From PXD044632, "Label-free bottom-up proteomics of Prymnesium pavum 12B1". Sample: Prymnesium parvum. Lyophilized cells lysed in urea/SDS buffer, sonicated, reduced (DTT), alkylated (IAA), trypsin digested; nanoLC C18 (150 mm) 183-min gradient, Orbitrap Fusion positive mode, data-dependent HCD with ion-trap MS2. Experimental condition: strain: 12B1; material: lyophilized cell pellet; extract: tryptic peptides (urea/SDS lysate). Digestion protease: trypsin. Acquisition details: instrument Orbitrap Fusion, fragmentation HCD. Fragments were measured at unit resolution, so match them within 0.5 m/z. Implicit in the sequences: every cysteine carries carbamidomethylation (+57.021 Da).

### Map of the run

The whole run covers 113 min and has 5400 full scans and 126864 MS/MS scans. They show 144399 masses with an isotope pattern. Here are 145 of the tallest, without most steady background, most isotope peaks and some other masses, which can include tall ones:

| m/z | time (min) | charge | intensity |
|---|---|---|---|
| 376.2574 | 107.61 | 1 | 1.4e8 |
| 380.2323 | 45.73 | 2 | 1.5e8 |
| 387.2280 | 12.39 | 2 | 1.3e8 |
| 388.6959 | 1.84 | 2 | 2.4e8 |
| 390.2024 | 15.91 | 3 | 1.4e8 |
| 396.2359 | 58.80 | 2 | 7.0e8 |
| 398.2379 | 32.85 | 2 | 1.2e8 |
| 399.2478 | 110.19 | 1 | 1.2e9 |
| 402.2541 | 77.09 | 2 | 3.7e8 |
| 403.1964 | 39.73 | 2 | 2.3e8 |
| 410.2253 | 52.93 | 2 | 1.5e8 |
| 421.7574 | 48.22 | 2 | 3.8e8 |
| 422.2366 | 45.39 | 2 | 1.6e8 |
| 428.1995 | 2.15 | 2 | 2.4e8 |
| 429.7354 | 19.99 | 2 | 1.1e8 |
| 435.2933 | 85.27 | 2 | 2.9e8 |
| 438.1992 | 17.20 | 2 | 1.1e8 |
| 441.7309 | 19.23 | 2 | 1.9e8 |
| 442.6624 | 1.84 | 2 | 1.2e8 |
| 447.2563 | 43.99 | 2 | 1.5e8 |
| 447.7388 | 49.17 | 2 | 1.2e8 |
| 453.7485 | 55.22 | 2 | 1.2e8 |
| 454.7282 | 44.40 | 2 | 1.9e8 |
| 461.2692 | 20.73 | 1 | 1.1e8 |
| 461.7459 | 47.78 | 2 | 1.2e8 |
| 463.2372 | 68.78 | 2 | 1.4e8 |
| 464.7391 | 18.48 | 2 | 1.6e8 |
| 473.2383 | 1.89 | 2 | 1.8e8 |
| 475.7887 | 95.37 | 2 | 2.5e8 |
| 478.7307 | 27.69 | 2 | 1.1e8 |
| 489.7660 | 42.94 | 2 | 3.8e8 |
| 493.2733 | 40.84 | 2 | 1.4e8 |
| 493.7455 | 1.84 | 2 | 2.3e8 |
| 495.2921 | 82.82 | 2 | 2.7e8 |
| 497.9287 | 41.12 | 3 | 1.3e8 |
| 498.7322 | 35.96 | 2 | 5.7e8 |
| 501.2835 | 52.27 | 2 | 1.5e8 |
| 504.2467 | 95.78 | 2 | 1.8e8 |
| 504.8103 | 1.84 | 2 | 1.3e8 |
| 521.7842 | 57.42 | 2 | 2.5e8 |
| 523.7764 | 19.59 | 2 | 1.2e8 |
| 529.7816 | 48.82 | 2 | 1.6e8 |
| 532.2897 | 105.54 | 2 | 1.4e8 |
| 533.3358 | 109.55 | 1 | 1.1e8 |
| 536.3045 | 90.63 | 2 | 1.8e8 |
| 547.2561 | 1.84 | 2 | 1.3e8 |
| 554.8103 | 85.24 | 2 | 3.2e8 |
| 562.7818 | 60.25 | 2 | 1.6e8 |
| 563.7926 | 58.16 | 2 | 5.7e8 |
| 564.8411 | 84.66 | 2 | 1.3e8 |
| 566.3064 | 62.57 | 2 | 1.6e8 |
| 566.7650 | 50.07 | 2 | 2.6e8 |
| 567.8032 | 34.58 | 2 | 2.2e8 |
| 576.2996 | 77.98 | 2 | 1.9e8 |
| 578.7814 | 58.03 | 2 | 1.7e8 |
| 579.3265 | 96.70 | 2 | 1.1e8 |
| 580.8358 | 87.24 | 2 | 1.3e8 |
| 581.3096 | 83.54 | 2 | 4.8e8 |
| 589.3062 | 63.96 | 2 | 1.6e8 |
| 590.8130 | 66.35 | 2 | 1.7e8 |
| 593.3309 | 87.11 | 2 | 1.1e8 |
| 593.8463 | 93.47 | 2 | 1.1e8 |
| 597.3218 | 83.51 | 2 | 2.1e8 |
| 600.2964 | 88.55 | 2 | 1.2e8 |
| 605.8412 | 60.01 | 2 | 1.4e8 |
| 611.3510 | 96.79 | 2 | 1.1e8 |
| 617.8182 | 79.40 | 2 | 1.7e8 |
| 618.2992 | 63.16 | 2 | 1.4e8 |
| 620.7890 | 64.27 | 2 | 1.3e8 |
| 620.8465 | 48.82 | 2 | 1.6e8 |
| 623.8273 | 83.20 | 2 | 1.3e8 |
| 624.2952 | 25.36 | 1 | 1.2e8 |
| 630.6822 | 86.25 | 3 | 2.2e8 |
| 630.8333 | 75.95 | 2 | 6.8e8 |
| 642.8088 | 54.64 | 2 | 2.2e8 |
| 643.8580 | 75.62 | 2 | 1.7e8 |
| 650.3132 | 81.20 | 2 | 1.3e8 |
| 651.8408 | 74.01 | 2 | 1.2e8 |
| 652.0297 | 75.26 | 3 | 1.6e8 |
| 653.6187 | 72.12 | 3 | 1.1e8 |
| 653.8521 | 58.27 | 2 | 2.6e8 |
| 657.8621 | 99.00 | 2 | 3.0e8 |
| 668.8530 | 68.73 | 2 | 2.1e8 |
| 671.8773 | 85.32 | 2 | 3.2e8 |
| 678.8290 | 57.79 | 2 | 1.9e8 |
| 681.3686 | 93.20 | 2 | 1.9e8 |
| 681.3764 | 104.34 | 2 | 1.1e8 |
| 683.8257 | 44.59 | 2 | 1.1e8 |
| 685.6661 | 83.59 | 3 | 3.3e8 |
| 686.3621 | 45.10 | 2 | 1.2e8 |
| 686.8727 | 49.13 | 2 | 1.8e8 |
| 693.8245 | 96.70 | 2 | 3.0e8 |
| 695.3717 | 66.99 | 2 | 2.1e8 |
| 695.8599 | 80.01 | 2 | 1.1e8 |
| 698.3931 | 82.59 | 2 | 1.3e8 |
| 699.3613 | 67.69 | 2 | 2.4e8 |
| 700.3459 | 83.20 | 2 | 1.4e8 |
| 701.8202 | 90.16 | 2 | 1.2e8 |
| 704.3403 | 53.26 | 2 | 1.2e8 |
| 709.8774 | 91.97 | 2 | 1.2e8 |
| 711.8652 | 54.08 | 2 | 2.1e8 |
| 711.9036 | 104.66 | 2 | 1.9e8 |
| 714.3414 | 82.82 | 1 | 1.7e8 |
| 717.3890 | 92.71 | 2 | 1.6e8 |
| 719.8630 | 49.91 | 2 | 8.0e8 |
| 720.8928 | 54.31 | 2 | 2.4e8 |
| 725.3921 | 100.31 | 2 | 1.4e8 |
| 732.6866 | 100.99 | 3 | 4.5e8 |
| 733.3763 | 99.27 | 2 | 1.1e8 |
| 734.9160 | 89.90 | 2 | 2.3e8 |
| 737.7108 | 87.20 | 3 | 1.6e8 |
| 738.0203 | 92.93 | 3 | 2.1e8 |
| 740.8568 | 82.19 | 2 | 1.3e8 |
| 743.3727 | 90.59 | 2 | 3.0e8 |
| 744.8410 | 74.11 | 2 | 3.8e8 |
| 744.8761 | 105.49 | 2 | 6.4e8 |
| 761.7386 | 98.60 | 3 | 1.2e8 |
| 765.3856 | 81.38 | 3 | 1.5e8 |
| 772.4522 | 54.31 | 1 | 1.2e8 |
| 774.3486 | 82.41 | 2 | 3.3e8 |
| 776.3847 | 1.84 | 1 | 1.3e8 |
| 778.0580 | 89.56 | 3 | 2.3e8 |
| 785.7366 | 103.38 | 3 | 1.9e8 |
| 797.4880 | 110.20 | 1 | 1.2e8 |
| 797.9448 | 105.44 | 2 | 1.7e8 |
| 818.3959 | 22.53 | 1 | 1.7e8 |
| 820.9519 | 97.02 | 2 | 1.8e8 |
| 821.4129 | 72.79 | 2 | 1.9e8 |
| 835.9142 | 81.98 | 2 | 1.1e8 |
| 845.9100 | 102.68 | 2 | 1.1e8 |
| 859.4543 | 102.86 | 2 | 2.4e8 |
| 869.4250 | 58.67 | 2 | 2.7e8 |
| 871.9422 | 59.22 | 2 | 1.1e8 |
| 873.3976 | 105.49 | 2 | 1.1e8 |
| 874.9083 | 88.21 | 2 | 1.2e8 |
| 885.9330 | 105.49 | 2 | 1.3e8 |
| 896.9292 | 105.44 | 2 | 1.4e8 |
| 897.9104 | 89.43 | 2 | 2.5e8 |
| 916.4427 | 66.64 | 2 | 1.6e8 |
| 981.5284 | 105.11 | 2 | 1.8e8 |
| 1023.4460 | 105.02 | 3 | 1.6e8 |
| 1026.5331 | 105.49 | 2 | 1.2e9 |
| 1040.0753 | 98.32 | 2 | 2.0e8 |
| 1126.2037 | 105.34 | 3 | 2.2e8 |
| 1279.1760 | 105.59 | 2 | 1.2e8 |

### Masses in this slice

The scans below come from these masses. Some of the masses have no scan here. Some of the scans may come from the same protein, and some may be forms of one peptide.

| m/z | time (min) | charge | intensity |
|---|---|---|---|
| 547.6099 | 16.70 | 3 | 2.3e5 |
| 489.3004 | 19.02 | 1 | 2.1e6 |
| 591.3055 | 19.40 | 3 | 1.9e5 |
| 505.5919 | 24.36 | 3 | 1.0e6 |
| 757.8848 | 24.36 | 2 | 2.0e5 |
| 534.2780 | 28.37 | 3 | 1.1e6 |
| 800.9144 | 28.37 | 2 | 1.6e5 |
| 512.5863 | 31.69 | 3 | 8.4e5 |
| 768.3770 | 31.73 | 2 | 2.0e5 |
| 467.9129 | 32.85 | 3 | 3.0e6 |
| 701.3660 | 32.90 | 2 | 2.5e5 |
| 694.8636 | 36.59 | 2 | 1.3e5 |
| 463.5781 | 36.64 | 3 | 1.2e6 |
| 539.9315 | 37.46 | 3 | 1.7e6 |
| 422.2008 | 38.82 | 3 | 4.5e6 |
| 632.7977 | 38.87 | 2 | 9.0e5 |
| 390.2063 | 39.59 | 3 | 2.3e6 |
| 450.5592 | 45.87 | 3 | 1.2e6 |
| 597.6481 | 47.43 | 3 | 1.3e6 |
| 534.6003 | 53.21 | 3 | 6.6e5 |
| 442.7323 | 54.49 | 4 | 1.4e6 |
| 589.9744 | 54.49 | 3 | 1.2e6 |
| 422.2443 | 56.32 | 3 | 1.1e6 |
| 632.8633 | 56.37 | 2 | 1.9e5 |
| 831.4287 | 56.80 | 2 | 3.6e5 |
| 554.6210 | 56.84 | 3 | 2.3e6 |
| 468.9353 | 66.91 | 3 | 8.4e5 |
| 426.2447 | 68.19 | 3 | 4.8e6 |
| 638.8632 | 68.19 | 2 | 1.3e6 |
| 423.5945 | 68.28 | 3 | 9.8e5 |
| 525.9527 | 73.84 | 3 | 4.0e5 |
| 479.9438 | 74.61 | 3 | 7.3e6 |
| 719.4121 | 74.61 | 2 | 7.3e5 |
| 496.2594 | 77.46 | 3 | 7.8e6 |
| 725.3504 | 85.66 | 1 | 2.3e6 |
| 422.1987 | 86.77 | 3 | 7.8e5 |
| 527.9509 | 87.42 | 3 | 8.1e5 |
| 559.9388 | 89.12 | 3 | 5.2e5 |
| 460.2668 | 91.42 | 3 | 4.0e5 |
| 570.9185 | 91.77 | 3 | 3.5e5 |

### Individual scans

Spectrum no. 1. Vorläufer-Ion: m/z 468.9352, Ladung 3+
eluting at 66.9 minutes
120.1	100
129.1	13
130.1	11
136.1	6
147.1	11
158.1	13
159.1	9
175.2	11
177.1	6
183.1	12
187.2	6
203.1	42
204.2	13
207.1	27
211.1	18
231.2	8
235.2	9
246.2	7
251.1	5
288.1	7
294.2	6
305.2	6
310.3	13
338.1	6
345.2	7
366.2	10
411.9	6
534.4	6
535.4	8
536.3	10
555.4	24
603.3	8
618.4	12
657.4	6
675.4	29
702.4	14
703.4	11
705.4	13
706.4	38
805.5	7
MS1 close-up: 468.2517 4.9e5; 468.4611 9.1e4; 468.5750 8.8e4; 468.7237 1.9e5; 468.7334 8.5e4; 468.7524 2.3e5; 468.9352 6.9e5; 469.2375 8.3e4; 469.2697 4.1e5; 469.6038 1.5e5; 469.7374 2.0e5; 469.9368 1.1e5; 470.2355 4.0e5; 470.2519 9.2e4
Marked peaks: y1 +K (147.1); y2 +V (246.2); y3 +V (345.2); y5 +PL (555.4); y6 +F (702.4); y10^2 (534.4); b3 +VTH (338.1); y1-H2O (129.1); b2-H2O (183.1); a3 (310.3); imm F (120.1)
Putative peptide: VTHPPNGFPLVVK
Conf.: 0.99

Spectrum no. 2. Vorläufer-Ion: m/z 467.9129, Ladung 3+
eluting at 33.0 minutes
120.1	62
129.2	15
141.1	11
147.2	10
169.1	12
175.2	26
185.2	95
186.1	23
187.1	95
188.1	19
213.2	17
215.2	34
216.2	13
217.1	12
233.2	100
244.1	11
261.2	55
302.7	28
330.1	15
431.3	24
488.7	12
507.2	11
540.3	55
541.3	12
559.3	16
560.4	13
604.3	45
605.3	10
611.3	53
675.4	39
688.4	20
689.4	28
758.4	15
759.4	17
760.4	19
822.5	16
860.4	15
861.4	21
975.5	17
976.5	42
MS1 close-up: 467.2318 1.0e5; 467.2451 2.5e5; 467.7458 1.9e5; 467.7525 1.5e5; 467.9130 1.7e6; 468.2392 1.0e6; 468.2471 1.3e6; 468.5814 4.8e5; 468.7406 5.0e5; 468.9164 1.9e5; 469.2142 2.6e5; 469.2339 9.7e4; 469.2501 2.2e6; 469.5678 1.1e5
Marked peaks: y1 +R (175.2); y3 +QK (431.3); y4 +Q (559.3); y5 +E (688.4); y6 +A (759.4); y7 +T (860.4); y8 +D (975.5); y8^2 (488.7); b2 +LV (213.2); a2 (185.2)
Putative peptide: LVDVDTAEQQKR
Conf.: 0.99

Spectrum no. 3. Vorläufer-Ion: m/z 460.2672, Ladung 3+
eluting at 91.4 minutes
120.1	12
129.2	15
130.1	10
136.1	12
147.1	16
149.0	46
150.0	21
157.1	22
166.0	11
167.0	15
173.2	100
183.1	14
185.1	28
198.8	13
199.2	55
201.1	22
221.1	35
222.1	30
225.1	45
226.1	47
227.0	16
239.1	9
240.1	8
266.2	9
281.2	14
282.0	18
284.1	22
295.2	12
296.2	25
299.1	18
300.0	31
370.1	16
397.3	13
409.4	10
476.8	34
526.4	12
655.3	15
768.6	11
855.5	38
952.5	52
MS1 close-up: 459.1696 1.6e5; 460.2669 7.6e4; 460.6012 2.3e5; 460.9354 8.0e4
Marked peaks: y1 +K (147.1); y2 +H (284.1); y3 +L (397.3); y4 +E (526.4); y5 +E (655.3); y7 +SL (855.5); y8 +P (952.5); y8^2 (476.8); y2-H2O (266.2); b3-H2O (296.2); a2 (199.2)
Putative peptide: LLSLPSLEELHK
Conf.: 0.99

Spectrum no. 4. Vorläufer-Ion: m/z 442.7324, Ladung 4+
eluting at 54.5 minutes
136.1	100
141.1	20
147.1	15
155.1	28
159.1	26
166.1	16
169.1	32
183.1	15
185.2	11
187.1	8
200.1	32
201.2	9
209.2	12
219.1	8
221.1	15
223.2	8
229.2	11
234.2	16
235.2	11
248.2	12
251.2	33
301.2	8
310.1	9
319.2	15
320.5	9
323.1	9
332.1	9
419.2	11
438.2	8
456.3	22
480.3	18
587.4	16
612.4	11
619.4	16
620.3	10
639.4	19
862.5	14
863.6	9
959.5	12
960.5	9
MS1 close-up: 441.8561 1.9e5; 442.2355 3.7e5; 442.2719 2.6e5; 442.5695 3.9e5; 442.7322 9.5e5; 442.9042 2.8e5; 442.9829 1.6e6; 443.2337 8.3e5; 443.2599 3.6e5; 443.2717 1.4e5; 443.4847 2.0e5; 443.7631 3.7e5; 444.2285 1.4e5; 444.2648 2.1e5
Marked peaks: y1 +K (147.1); y2 +T (248.2); y3 +A (319.2); y4 +H (456.3); y5 +Y (619.4); y8 +GSV (862.5); y9 +P (959.5); y9^2 (480.3); y3-H2O (301.2); a2 (200.1); imm Y (136.1); y8+i (863.6); y9+i (960.5)
Putative peptide: NILHPAYPGSVYHATK
Conf.: 0.90

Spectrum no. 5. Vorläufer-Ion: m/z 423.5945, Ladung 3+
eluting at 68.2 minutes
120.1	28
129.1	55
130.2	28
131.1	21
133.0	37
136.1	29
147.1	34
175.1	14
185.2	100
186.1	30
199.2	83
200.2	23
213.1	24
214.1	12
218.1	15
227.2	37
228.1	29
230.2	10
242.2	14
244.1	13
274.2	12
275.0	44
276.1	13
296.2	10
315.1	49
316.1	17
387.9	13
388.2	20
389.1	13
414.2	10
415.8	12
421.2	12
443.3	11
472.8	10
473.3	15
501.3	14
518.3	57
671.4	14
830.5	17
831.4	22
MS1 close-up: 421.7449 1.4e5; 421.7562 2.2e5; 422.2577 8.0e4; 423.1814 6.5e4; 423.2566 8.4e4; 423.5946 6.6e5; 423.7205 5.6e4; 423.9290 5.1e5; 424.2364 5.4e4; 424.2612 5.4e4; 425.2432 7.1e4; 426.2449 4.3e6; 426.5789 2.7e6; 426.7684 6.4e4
Marked peaks: y1 +K (147.1); y2 +A (218.1); y3 +P (315.1); y4 +K (443.3); y7 +CNL (830.5); y7^2 (415.8); b2 +VL (213.1); y1-H2O (129.1); b4-H2O (421.2); a2 (185.2)
Putative peptide: VLLLCNLKPAK
Conf.: 0.99

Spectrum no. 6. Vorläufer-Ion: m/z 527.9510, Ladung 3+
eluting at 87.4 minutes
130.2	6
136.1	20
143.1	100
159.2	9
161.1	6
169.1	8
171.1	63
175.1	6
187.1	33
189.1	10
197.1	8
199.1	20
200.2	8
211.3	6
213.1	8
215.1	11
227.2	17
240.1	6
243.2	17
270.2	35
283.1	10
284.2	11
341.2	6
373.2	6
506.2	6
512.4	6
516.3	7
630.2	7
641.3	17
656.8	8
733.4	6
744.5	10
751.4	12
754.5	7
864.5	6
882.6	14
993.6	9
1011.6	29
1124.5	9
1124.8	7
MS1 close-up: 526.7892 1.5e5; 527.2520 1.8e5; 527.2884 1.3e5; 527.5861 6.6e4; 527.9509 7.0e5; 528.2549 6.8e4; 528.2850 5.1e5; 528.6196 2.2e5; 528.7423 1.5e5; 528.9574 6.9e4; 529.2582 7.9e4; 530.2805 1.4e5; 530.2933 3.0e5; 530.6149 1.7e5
Marked peaks: y5 (641.3); y6 +L (754.5); y8 +GA (882.6); y9 +E (1011.6); y9^2 (506.2); y10 +I (1124.5); y12^2 +ST (656.8); b2 +AV (171.1); b3 +V (270.2); y2-H2O (243.2); y8-H2O (864.5); a2 (143.1)
Putative peptide: AVVSTIEGALHDKEL
Conf.: 0.99

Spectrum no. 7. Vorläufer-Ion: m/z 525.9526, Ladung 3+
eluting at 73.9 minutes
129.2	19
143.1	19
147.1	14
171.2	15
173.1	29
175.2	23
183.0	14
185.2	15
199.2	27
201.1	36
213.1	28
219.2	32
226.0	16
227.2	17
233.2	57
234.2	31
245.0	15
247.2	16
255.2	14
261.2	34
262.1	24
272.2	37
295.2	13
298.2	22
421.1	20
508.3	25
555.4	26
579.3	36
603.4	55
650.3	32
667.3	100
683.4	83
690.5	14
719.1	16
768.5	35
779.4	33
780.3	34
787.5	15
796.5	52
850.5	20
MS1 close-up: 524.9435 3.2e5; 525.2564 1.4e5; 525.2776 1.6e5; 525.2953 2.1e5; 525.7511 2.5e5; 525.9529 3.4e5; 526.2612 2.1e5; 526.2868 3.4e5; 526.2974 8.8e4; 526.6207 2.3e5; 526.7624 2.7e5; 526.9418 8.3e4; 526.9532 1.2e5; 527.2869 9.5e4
Marked peaks: y1 +K (147.1); y7 (667.3); y8 +I (780.3); y12^2 (603.4); b5 (555.4); b6 +Q (683.4); b7 +L (796.5); y2-NH3 (201.1)
Putative peptide: VRDLAQLIGSM(+15.99)TGAK
Conf.: 0.99

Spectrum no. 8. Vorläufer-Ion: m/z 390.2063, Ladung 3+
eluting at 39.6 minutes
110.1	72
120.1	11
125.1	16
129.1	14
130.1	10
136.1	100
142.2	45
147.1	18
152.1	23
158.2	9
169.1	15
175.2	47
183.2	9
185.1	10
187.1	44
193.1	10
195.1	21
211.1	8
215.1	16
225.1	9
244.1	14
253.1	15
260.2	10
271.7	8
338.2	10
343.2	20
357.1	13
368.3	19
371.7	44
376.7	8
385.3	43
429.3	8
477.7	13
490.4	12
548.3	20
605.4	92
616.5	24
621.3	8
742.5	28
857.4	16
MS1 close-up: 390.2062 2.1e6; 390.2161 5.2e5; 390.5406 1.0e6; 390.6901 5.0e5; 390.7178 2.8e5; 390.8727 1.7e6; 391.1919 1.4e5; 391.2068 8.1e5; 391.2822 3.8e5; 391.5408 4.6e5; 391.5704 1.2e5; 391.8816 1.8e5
Marked peaks: y1 +R (175.2); y3 +PL (385.3); y3^2 (193.1); y4 +Y (548.3); y5 +G (605.4); y6 +H (742.5); y6^2 (371.7); y7 +D (857.4); y7^2 (429.3); y8^2 +P (477.7); b2 +LT (215.1); b6 (621.3); y3-NH3 (368.3); a2 (187.1); imm H (110.1); imm Y (136.1)
Putative peptide: LTPDHGYPLR
Conf.: 0.99

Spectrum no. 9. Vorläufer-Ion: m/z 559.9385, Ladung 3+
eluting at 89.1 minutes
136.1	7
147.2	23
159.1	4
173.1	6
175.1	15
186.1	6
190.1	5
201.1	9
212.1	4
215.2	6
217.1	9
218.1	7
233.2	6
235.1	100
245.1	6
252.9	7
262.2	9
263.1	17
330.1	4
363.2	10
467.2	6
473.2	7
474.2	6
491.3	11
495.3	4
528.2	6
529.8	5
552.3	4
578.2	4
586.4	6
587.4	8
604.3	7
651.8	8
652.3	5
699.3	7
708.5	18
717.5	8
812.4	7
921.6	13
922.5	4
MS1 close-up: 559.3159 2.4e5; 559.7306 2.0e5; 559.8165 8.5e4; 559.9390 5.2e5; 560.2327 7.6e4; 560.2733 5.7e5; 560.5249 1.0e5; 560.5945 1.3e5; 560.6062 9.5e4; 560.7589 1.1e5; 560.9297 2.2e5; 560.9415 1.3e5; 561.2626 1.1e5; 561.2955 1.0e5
Marked peaks: y1 +K (147.2); y2 +D (262.2); y3 +T (363.2); y4 +Q (491.3); y5 +I (604.3); y6 +L (717.5); y8 +GF (921.6); y9^2 +H (529.8); y11^2 +ED (651.8); y12^2 +I (708.5); b2 +DF (263.1); y4-H2O (473.2); y5-H2O (586.4); a2 (235.1); y8+i (922.5)
Putative peptide: DFIEDHGFLIQTDK
Conf.: 0.99

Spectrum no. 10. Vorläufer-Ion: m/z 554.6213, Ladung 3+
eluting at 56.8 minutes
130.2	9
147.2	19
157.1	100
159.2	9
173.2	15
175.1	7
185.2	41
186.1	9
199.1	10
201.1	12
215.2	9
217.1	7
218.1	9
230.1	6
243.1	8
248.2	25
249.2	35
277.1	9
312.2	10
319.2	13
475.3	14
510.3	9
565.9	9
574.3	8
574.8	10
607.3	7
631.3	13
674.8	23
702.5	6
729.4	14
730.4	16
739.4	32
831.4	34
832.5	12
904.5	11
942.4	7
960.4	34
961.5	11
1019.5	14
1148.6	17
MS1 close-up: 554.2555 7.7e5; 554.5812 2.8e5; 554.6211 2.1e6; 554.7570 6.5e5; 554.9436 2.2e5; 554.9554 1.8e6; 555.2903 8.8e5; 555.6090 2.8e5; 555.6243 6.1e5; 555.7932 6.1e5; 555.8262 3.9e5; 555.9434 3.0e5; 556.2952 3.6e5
Marked peaks: y1 +K (147.2); y2 +T (248.2); y5 +GAV (475.3); y6 +V (574.3); y7 +K (702.5); y9 +SD (904.5); y10 +D (1019.5); y10^2 (510.3); y11 +E (1148.6); y11^2 (574.8); y12^2 +L (631.3); y13^2 +S (674.8); y14^2 +E (739.4); b2 +AL (185.2); b9 (960.4); y2-H2O (230.1); y11-H2O^2 (565.9); b9-H2O (942.4); a2 (157.1); a7 or y14-H2O^2 (730.4); b9+i (961.5)
Putative peptide: ALESLEDSDKVGAVTK
Conf.: 0.99

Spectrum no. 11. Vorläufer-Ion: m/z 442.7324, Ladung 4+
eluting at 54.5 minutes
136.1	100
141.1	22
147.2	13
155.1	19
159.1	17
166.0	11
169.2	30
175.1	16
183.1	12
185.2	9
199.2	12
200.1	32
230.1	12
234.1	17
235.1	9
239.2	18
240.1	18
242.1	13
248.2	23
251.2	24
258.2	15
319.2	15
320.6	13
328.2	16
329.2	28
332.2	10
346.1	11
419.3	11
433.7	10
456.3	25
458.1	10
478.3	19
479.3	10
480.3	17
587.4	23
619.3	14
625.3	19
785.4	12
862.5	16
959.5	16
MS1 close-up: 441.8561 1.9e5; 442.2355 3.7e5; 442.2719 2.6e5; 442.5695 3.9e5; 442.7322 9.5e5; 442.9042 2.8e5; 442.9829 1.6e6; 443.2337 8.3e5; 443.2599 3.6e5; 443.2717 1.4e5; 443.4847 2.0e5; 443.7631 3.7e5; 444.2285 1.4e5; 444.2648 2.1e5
The same precursor as scan 4 and at about the same time. Shared peaks include that scan's y1, y2, y3, y4, y5, y8, y9 and y9^2.
Marked peaks: y1 +K (147.2); y2 +T (248.2); y3 +A (319.2); y4 +H (456.3); y5 +Y (619.3); y8 +GSV (862.5); y9 +P (959.5); y9^2 (480.3); y9^3 (320.6); b4 (478.3); y2-H2O (230.1); a2 (200.1); imm Y (136.1)
Putative peptide: NILHPAYPGSVYHATK
Conf.: 0.99

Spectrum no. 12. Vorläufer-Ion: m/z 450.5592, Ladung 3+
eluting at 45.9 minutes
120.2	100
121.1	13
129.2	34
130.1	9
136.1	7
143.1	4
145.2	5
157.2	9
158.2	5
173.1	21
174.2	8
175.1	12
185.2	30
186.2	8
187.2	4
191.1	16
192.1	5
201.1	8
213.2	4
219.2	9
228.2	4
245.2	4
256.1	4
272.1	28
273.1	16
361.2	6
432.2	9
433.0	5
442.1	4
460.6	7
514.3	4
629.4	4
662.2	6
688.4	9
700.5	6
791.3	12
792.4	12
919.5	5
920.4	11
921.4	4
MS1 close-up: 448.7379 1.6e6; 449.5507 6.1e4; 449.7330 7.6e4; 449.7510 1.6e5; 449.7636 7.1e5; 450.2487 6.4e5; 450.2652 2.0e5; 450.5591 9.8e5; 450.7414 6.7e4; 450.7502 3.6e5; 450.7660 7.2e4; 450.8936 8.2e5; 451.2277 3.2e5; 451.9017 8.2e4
Marked peaks: y1 +R (175.1); y3 +GE (361.2); y4 +A (432.2); y6 +DD (662.2); y7 +E (791.3); y8 +K (919.5); b2 +FA (219.2); b6 (688.4); y1-H2O (157.2); b2-H2O (201.1); a2 (191.1); imm F (120.2)
Putative peptide: FALVKEDDAGER
Conf.: 0.99

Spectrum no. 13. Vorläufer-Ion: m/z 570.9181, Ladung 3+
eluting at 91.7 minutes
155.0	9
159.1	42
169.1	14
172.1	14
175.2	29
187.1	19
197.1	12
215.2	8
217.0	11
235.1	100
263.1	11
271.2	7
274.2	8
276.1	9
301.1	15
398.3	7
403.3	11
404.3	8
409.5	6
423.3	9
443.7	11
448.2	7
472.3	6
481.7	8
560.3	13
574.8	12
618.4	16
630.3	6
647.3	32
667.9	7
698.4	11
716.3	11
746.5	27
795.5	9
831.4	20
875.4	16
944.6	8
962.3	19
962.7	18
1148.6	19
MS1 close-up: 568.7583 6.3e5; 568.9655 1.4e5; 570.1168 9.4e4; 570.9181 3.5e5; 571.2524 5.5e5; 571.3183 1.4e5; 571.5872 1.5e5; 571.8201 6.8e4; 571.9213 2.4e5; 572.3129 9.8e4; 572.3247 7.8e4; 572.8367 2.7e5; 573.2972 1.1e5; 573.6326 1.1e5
Marked peaks: y1 +R (175.2); y2 +T (276.1); y3 +F (423.3); y4 +H (560.3); y5 +S (647.3); y6 +V (746.5); y7 +E (875.4); y8 +S (962.3); y8^2 (481.7); y9 +W (1148.6); y9^2 (574.8); y11^2 +GE (667.9); b2 +DF (263.1); y8-H2O (944.6); a2 (235.1); imm W (159.1)
Putative peptide: DFNGEWSEVSHFTR
Conf.: 0.99

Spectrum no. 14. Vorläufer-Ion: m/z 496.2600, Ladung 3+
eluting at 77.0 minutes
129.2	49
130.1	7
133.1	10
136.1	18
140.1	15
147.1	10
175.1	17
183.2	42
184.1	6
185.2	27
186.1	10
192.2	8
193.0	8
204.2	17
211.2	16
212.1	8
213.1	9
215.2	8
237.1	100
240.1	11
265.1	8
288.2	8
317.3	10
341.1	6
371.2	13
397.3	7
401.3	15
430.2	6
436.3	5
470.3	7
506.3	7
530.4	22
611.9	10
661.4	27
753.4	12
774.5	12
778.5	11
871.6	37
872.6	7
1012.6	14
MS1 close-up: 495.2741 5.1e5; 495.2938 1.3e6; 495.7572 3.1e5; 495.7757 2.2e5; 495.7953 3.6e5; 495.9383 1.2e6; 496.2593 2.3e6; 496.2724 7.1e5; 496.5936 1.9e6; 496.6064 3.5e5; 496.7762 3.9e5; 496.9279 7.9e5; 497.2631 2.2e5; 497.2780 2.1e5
Marked peaks: y1 +K (147.1); y2 +G (204.2); y3 +L (317.3); y4 +I (430.2); y7 +GHE (753.4); y9 +CV (1012.6); y11^2 +PL (611.9); b2 +TY (265.1); b2^2 (133.1); y1-H2O (129.2); a2 (237.1); imm Y (136.1)
Putative peptide: TYPLCVGHEILGK
Conf.: 0.99

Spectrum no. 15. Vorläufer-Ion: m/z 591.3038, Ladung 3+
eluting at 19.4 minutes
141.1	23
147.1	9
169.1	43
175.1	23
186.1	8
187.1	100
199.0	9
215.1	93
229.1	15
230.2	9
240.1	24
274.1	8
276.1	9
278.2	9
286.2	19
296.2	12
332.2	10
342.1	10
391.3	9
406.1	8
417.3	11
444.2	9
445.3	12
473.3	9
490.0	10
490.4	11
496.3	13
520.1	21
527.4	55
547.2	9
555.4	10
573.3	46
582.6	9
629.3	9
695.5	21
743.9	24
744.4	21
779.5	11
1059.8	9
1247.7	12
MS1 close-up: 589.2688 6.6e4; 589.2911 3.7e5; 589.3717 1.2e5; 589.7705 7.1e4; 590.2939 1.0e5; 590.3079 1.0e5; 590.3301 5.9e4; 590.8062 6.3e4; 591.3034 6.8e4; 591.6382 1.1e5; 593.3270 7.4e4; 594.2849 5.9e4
Marked peaks: y1 +K (147.1); y2 +E (276.1); y5 +PKK (629.3); y9 (1059.8); y11 +TS (1247.7); y13^2 +AA (695.5); y14^2 +P (743.9); y14^3 (496.3); y15^2 +A (779.5); y15^3 (520.1); b2 +DV (215.1); b3 +A (286.2); a2 (187.1)
Putative peptide: DVAPAATSTEEAPKKEK
Conf.: 0.99

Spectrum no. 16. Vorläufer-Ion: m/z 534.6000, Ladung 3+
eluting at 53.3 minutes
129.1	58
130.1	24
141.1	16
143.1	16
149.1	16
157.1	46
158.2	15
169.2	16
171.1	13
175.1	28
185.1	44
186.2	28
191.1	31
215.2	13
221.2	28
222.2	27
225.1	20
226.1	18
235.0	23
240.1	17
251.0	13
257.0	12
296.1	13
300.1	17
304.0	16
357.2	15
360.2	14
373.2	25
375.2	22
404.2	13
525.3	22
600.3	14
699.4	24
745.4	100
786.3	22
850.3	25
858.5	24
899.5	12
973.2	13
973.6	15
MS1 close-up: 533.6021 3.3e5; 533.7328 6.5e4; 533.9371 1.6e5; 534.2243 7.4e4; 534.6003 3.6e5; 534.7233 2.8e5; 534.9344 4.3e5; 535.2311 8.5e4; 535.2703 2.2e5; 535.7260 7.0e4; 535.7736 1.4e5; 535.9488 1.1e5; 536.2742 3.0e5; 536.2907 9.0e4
Marked peaks: y3 +TRK (404.2); y6 +PDE (745.4); y7 +I (858.5); y8 +D (973.6); b2 +LA (185.1); b12^2 (600.3); y1-H2O (129.1); a2 (157.1)
Putative peptide: LAANAGMDIPDETRK
Conf.: 0.90

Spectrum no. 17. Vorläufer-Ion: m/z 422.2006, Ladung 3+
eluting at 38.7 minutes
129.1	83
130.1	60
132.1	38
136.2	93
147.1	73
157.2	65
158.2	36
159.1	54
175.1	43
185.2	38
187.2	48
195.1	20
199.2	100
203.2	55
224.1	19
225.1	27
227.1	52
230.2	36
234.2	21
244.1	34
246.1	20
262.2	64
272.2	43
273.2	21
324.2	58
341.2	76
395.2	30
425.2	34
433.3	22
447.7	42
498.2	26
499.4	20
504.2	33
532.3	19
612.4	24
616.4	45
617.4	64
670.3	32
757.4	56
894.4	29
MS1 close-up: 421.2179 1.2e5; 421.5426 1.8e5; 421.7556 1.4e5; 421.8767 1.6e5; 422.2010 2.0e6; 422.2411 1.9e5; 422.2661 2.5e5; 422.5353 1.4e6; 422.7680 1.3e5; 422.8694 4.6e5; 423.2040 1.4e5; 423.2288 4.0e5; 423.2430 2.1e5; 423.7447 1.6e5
Marked peaks: y1 +K (147.1); y2 +D (262.2); y3 +Y (425.2); y6 +SGT (670.3); y7 +S (757.4); y8 +H (894.4); y8^2 (447.7); b2 +LA (185.2); a2 (157.2); imm Y (136.2); imm W (159.1)
Putative peptide: LAWHSSGTYDK
Conf.: 0.99

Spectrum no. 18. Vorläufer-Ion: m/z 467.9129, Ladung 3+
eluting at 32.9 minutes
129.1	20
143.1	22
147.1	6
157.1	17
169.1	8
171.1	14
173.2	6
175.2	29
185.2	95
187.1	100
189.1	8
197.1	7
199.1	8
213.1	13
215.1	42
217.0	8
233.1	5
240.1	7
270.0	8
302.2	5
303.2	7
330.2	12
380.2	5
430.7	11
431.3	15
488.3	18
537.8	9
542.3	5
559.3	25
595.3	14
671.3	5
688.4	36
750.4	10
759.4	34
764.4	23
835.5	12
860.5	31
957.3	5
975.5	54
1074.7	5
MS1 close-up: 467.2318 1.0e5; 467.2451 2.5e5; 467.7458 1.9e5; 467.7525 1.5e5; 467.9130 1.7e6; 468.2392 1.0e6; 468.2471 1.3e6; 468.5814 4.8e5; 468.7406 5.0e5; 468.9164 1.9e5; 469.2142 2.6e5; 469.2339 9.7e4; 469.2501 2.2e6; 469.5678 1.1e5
The same precursor as scan 2 and at about the same time. The peaks in common include that scan's y1, y3, y4, y5, y6, y7, y8 and y8^2.
Marked peaks: y1 +R (175.2); y2 +K (303.2); y3 +Q (431.3); y4 +Q (559.3); y5 +E (688.4); y6 +A (759.4); y6^2 (380.2); y7 +T (860.5); y7^2 (430.7); y8 +D (975.5); y8^2 (488.3); y9 +V (1074.7); y9^2 (537.8); y10^2 +D (595.3); b2 +LV (213.1); y1-H2O (157.1); y5-NH3 (671.3); a2 (185.2)
Putative peptide: LVDVDTAEQQKR
Conf.: 0.99

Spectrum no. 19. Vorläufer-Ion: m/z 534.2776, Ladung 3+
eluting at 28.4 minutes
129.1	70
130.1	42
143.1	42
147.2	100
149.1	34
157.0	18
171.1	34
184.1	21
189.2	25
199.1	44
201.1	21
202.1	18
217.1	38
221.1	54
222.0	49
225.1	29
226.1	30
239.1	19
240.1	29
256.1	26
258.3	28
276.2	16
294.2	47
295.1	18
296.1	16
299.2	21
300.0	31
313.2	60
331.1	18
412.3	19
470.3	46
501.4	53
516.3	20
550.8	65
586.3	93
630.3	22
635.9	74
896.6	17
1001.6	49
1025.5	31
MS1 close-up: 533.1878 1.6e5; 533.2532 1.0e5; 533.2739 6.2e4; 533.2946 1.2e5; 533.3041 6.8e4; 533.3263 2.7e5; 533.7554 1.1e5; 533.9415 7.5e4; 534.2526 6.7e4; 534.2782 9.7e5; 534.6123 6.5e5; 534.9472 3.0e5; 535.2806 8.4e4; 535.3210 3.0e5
Marked peaks: y1 +K (147.2); y2 +E (276.2); y6 (630.3); y9 +TNR (1001.6); y10^2 +V (550.8); y11^2 +A (586.3); y12^2 +V (635.9); b4 (331.1); y1-H2O (129.1); y2-H2O (258.3); y5-NH3 (516.3); b3-H2O (184.1); b4-H2O (313.2); b5-H2O (412.3); b6 or y9^2 (501.4)
Putative peptide: GGSEVAVTNRPGTVEK
Conf.: 0.99

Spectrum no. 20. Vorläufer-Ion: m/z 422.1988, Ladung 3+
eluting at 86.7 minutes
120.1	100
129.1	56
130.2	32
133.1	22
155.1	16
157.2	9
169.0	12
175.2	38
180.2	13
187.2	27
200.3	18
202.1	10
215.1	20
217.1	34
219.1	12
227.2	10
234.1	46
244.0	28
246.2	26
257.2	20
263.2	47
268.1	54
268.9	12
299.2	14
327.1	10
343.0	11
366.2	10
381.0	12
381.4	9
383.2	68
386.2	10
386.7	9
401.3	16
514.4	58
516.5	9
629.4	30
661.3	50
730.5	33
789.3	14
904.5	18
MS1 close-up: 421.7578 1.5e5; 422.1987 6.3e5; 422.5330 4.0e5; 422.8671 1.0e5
Marked peaks: y1 +R (175.2); y2 +A (246.2); y3 +H (383.2); y4 +M (514.4); y5 +F (661.3); y6 +Q (789.3); y7 +D (904.5); y1-H2O (157.2); y3-NH3 (366.2); b2-H2O (244.0); a2 (234.1); imm F (120.1)
Putative peptide: NFVDQFMHAR
Conf.: 0.99

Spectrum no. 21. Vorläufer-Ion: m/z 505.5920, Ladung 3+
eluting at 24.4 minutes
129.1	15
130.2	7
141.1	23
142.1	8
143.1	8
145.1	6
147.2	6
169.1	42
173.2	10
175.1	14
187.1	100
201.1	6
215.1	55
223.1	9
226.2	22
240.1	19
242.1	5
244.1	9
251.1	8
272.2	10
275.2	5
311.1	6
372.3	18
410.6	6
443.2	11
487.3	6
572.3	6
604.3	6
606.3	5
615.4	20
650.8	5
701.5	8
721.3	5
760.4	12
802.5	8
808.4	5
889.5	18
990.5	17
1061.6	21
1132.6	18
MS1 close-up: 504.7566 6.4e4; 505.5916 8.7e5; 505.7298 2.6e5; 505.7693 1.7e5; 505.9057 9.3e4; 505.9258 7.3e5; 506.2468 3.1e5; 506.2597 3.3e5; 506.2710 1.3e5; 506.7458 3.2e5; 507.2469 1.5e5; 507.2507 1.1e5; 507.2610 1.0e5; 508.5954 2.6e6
Compared with scan 15, the neutral mass is about 257.14 Da lighter. Recurring here: scan 15's b2 and y1. Moved by the same mass, divided by the ion's charge: scan 15's y5 to 372.3 (y3 here), y9 to 802.5 (y7 here), y11 to 990.5 (y9 here), y14^2 to 615.4 (y12^2 here), y14^3 to 410.6 (y12^3 here).
Marked peaks: y1 +K (147.2); y2 +K (275.2); y3 +P (372.3); y4 +A (443.2); y6 +EE (701.5); y7 +T (802.5); y8 +S (889.5); y9 +T (990.5); y10 +A (1061.6); y11 +A (1132.6); y12^2 +P (615.4); y12^3 (410.6); y13^2 +A (650.8); b2 +DV (215.1); y1-H2O (129.1); y12-H2O^2 (606.3); a2 (187.1)
Putative peptide: DVAPAATSTEEAPKK
Conf.: 0.99

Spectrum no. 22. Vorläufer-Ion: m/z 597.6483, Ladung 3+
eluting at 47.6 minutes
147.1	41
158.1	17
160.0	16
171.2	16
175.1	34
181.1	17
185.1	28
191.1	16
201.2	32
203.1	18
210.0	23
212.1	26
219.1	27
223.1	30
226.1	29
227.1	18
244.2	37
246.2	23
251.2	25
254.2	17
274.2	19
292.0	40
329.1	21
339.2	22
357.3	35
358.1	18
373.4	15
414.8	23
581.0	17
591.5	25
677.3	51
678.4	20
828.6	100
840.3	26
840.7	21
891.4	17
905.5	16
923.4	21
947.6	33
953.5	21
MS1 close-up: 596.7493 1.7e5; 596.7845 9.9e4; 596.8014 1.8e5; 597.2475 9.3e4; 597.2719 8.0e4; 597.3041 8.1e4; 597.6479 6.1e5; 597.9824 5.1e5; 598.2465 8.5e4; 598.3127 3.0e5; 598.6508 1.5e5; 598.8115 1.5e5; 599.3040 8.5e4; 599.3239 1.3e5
Marked peaks: -
Putative peptide: unknown

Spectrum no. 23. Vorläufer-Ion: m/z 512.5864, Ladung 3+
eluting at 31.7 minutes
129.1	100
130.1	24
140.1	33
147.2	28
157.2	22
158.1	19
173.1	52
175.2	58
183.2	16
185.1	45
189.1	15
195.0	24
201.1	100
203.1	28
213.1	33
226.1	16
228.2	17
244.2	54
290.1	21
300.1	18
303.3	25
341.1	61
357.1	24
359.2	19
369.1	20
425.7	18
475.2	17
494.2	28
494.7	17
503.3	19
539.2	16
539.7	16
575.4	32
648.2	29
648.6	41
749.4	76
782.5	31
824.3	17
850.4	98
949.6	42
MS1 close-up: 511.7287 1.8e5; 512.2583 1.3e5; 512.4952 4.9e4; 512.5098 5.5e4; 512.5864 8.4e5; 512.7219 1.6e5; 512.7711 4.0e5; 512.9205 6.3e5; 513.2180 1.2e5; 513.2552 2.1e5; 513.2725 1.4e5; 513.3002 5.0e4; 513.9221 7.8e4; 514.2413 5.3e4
Marked peaks: y1 +R (175.2); y2 +K (303.3); y5 +SEE (648.6); y6 +T (749.4); y7 +T (850.4); y7^2 (425.7); y8 +V (949.6); y8^2 (475.2); y9^2 +E (539.7); y10^2 +A (575.4); y1-H2O (157.2); b2-H2O (213.1); b4-H2O (369.1); a2 (203.1); a4 (359.2)
Putative peptide: ETGVAEVTTSEEKR
Conf.: 0.99

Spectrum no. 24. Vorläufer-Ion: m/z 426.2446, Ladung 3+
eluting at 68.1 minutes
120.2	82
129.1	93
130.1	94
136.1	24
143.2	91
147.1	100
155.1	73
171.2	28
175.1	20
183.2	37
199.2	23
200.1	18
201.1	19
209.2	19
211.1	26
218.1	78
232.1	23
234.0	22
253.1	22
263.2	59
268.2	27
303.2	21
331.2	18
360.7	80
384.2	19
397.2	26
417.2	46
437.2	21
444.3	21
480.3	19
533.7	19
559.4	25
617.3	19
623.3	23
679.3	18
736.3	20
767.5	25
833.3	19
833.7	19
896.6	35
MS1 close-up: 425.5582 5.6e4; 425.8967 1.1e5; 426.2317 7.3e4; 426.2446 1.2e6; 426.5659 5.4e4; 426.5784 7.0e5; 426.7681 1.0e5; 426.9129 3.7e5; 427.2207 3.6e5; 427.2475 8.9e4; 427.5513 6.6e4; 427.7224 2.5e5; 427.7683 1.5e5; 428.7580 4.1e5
Marked peaks: y1 +K (147.1); y2 +A (218.1); y3 +I (331.2); y4 +L (444.3); y5 +D (559.4); y7 +AH (767.5); y7^2 (384.2); y8 +E (896.6); y10^2 +GI (533.7); b2 +LP (211.1); b3 +G (268.2); b8 (833.3); b8^2 (417.2); y1-H2O (129.1); y1-NH3 (130.1); y2-NH3 (201.1); a2 (183.2)
Putative peptide: LPGIEAHDLIAK
Conf.: 0.99

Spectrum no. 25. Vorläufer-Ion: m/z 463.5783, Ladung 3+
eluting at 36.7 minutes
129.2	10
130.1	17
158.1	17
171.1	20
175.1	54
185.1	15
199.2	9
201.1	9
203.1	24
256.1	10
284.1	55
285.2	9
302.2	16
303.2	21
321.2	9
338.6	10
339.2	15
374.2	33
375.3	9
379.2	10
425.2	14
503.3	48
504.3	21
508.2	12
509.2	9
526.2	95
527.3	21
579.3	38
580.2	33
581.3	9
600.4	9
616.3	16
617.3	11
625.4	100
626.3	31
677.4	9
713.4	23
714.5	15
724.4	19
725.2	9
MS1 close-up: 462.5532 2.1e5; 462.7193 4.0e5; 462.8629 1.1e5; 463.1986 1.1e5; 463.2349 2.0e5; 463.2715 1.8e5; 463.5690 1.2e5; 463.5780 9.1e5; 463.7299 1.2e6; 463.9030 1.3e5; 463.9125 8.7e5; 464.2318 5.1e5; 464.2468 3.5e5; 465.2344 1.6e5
Marked peaks: y1 +R (175.1); y3 +AG (303.2); y4 +A (374.2); y5 +E (503.3); y6 +L (616.3); y7 +P (713.4); b2 +VA (171.1); b4 +HA (379.2); b7^2 +EAP (339.2); y1-NH3 (158.1); b5 or b10^2 (508.2); b6 or b12^2 (579.3); y4+i (375.3); y5+i (504.3)
Putative peptide: VAHAEAPPLEAAGR
Conf.: 0.99

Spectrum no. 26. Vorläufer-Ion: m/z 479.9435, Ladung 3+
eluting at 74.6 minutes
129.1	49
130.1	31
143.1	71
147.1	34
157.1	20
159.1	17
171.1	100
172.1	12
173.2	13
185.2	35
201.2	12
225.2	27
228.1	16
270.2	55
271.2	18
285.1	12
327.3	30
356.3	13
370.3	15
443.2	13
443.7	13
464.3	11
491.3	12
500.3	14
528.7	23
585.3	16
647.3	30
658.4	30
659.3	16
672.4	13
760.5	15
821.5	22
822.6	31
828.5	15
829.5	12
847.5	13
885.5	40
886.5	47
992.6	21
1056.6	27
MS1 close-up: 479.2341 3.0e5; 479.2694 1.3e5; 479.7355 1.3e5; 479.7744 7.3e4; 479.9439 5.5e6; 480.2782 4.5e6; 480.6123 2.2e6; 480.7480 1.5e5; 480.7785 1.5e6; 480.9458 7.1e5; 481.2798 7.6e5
Marked peaks: y1 +K (147.1); y3^2 +AV (159.1); y4 +M(+15.99) (464.3); y6 +GH (658.4); y8 +GL (828.5); y9 +G (885.5); y9^2 (443.7); y11^2 +GL (528.7); b2 +IG (171.1); b3 +V (270.2); y1-H2O (129.1); y2-H2O (228.1); a2 (143.1); y6+i (659.3)
Putative peptide: IGVIGLGGLGHM(+15.99)AVK
Conf.: 0.99

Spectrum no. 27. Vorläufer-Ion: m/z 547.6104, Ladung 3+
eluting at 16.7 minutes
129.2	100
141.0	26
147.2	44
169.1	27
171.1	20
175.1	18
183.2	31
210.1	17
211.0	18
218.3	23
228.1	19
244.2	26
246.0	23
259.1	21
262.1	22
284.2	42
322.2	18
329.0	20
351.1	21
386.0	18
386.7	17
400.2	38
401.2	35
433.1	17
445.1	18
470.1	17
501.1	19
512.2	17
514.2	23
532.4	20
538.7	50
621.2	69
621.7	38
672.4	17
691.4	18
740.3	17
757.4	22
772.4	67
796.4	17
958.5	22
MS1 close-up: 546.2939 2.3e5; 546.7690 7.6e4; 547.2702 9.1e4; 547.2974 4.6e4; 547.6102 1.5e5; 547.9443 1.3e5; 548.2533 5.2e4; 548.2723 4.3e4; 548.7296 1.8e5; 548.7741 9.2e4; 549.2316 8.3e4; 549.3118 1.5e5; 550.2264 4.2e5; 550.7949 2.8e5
Marked peaks: y1 +K (147.2); y2 +P (244.2); y4 +NR (514.2); y5^2 +E (322.2); y6 +E (772.4); y8 +GE (958.5); b2 +KV (228.1); b8 (740.3); y1-H2O (129.2); b2-H2O (210.1); b2-NH3 (211.0); y3 or b4 (400.2); y11^2 or b12^2 (621.2)
Putative peptide: KVATPADGEEENRPK
Conf.: 0.99

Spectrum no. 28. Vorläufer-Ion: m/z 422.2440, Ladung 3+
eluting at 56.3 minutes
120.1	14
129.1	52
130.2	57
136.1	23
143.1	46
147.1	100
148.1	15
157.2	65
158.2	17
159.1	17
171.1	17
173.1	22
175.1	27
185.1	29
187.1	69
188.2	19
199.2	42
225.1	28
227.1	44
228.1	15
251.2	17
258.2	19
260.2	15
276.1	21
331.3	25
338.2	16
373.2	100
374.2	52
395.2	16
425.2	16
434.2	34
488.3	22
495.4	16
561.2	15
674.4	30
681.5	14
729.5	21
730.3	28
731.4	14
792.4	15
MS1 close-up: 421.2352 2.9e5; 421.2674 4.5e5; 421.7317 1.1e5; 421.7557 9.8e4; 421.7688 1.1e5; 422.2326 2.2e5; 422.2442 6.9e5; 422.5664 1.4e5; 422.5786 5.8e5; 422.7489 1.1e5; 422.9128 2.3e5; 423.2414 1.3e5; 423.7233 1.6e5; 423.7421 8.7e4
Marked peaks: y1 +K (147.1); y2 +E (276.1); y3 +P (373.2); y3^2 (187.1); y7 (729.5); y8^2 +H (434.2); b2 +LA (185.1); b10^2 (495.4); y1-H2O (129.1); a2 (157.2)
Putative peptide: LATLHSIGVPEK
Conf.: 0.99

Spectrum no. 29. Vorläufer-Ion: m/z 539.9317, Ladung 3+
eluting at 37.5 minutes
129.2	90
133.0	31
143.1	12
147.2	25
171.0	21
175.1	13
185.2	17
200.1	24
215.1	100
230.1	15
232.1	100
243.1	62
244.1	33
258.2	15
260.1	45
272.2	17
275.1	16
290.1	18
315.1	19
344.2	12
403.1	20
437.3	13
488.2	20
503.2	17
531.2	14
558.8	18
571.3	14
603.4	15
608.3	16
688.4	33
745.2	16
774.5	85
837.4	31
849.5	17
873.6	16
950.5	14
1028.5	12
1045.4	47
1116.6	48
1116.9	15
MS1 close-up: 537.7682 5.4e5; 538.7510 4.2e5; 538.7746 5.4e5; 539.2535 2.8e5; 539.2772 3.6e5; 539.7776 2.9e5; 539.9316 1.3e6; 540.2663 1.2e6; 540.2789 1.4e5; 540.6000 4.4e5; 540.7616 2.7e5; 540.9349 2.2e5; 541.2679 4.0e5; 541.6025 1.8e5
Marked peaks: y1 +K (147.2); y2 +K (275.1); y5 +AAA (488.2); y6 +D (603.4); y8 +GN (774.5); y9 +V (873.6); y9^2 (437.3); y11 +GD (1045.4); y12 +A (1116.6); y12^2 (558.8); y13^2 +V (608.3); y14^2 +C (688.4); b2 +LE (243.1); b3 +C (403.1); b7 (745.2); y1-H2O (129.2); y2-NH3 (258.2); y11-NH3 (1028.5); a2 (215.1)
Putative peptide: LECVAGDVGNDAAAKK
Conf.: 0.99

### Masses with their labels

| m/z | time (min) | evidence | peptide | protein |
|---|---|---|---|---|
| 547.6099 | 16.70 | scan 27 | KVATPADGEEENRPK | NADPH:adrenodoxin oxidoreductase, mitochondrial (A0AB34JMJ3) |
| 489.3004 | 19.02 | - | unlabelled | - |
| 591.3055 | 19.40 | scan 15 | DVAPAATSTEEAPKKEK | tRNA-binding domain-containing protein (A0AB34J9X1) |
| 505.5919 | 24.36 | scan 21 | DVAPAATSTEEAPKK | tRNA-binding domain-containing protein (A0AB34J9X1) |
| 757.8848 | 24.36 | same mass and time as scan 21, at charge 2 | DVAPAATSTEEAPKK | tRNA-binding domain-containing protein (A0AB34J9X1) |
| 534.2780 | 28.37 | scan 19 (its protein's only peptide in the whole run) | GGSEVAVTNRPGTVEK | NAD-dependent epimerase/dehydratase domain-containing protein (A0AB34JHW8) (rests on one peptide) |
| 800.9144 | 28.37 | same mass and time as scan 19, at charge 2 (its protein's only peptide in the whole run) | GGSEVAVTNRPGTVEK | NAD-dependent epimerase/dehydratase domain-containing protein (A0AB34JHW8) (rests on one peptide) |
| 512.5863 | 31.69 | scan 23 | ETGVAEVTTSEEKR | EndoU domain-containing protein (A0AB34J234) |
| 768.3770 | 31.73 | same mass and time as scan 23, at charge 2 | ETGVAEVTTSEEKR | EndoU domain-containing protein (A0AB34J234) |
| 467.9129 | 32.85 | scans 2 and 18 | LVDVDTAEQQKR | Kinesin motor domain-containing protein (A0AB34K2N5) |
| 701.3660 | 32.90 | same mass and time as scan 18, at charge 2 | LVDVDTAEQQKR | Kinesin motor domain-containing protein (A0AB34K2N5) |
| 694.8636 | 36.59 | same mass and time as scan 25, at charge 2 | VAHAEAPPLEAAGR | NAD-dependent epimerase/dehydratase domain-containing protein (A0AB34ID10) |
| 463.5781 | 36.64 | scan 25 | VAHAEAPPLEAAGR | NAD-dependent epimerase/dehydratase domain-containing protein (A0AB34ID10) |
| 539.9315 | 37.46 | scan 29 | LECVAGDVGNDAAAKK | Uncharacterized protein (A0AB34K4N4) |
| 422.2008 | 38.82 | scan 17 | LAWHSSGTYDK | Cytochrome c peroxidase, mitochondrial (A0AB34IJ87) |
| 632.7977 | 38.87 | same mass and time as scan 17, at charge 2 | LAWHSSGTYDK | Cytochrome c peroxidase, mitochondrial (A0AB34IJ87) |
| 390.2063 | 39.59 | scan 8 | LTPDHGYPLR | Nitrate reductase (A0AB34JHZ0) |
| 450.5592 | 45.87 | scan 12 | FALVKEDDAGER | Uncharacterized protein (A0AB34K4N4) |
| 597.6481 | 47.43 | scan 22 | unlabelled | - |
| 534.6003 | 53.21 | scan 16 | LAANAGMDIPDETRK | RRM domain-containing protein (A0AB34JIT6) |
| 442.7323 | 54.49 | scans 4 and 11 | NILHPAYPGSVYHATK | NAD-dependent epimerase/dehydratase domain-containing protein (A0AB34ID10) |
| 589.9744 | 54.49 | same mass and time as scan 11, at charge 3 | NILHPAYPGSVYHATK | NAD-dependent epimerase/dehydratase domain-containing protein (A0AB34ID10) |
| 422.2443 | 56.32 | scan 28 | LATLHSIGVPEK | Cilia- and flagella-associated protein 45 (A0AB34IJ60) |
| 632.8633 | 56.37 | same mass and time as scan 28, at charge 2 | LATLHSIGVPEK | Cilia- and flagella-associated protein 45 (A0AB34IJ60) |
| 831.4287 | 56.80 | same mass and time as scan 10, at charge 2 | ALESLEDSDKVGAVTK | Major vault protein (A0AB34JZD3) |
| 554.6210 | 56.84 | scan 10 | ALESLEDSDKVGAVTK | Major vault protein (A0AB34JZD3) |
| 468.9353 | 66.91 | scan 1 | VTHPPNGFPLVVK | Ubiquitin carboxyl-terminal hydrolase (A0AB34J9S7) |
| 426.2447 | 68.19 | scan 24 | LPGIEAHDLIAK | EamA domain-containing protein (A0AB34IEM2) |
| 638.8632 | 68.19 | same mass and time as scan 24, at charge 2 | LPGIEAHDLIAK | EamA domain-containing protein (A0AB34IEM2) |
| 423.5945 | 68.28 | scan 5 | VLLLCNLKPAK | tRNA-binding domain-containing protein (A0AB34J9X1) |
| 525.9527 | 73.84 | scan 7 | VRDLAQLIGSM(+15.99)TGAK | NAD-dependent epimerase/dehydratase domain-containing protein (A0AB34ID10) |
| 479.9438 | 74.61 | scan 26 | IGVIGLGGLGHM(+15.99)AVK | Enoyl reductase (ER) domain-containing protein (A0AB34JWU6) |
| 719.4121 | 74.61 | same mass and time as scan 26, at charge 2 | IGVIGLGGLGHM(+15.99)AVK | Enoyl reductase (ER) domain-containing protein (A0AB34JWU6) |
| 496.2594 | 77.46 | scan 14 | TYPLCVGHEILGK | Enoyl reductase (ER) domain-containing protein (A0AB34JWU6) |
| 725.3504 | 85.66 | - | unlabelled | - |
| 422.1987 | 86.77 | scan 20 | NFVDQFMHAR | Major vault protein (A0AB34JZD3) |
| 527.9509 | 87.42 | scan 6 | AVVSTIEGALHDKEL | Peptidylprolyl isomerase (A0AB34II69) |
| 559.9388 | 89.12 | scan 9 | DFIEDHGFLIQTDK | Uncharacterized protein (A0AB34K1P7) |
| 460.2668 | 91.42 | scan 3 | LLSLPSLEELHK | DNA damage-binding protein 1 (A0AB34JTS6) |
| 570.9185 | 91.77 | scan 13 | DFNGEWSEVSHFTR | tRNA-binding domain-containing protein (A0AB34J9X1) |

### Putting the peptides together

- Scans 4, 7, 11 and 25: 3 peptides of NAD-dependent epimerase/dehydratase domain-containing protein (AB1Y20_016626, A0AB34ID10). These scans cover residues 33-46, 224-239 and 354-368 of its 454 residues.
- Scans 5, 13, 15 and 21: 4 peptides of tRNA-binding domain-containing protein (AB1Y20_002728, A0AB34J9X1). These scans cover residues 30-43, 174-190 and 270-280 of its 377 residues.
- Scans 10 and 20: 2 peptides of Major vault protein (AB1Y20_020887, A0AB34JZD3). These scans cover residues 264-273 and 367-382 of its 870 residues.
- Scans 12 and 29: 2 peptides of Uncharacterized protein (AB1Y20_000018, A0AB34K4N4). These scans cover residues 88-99 and 163-178 of its 388 residues.
- Scans 14 and 26: 2 peptides of Enoyl reductase (ER) domain-containing protein (AB1Y20_020016, A0AB34JWU6). These scans cover residues 58-70 and 184-198 of its 357 residues.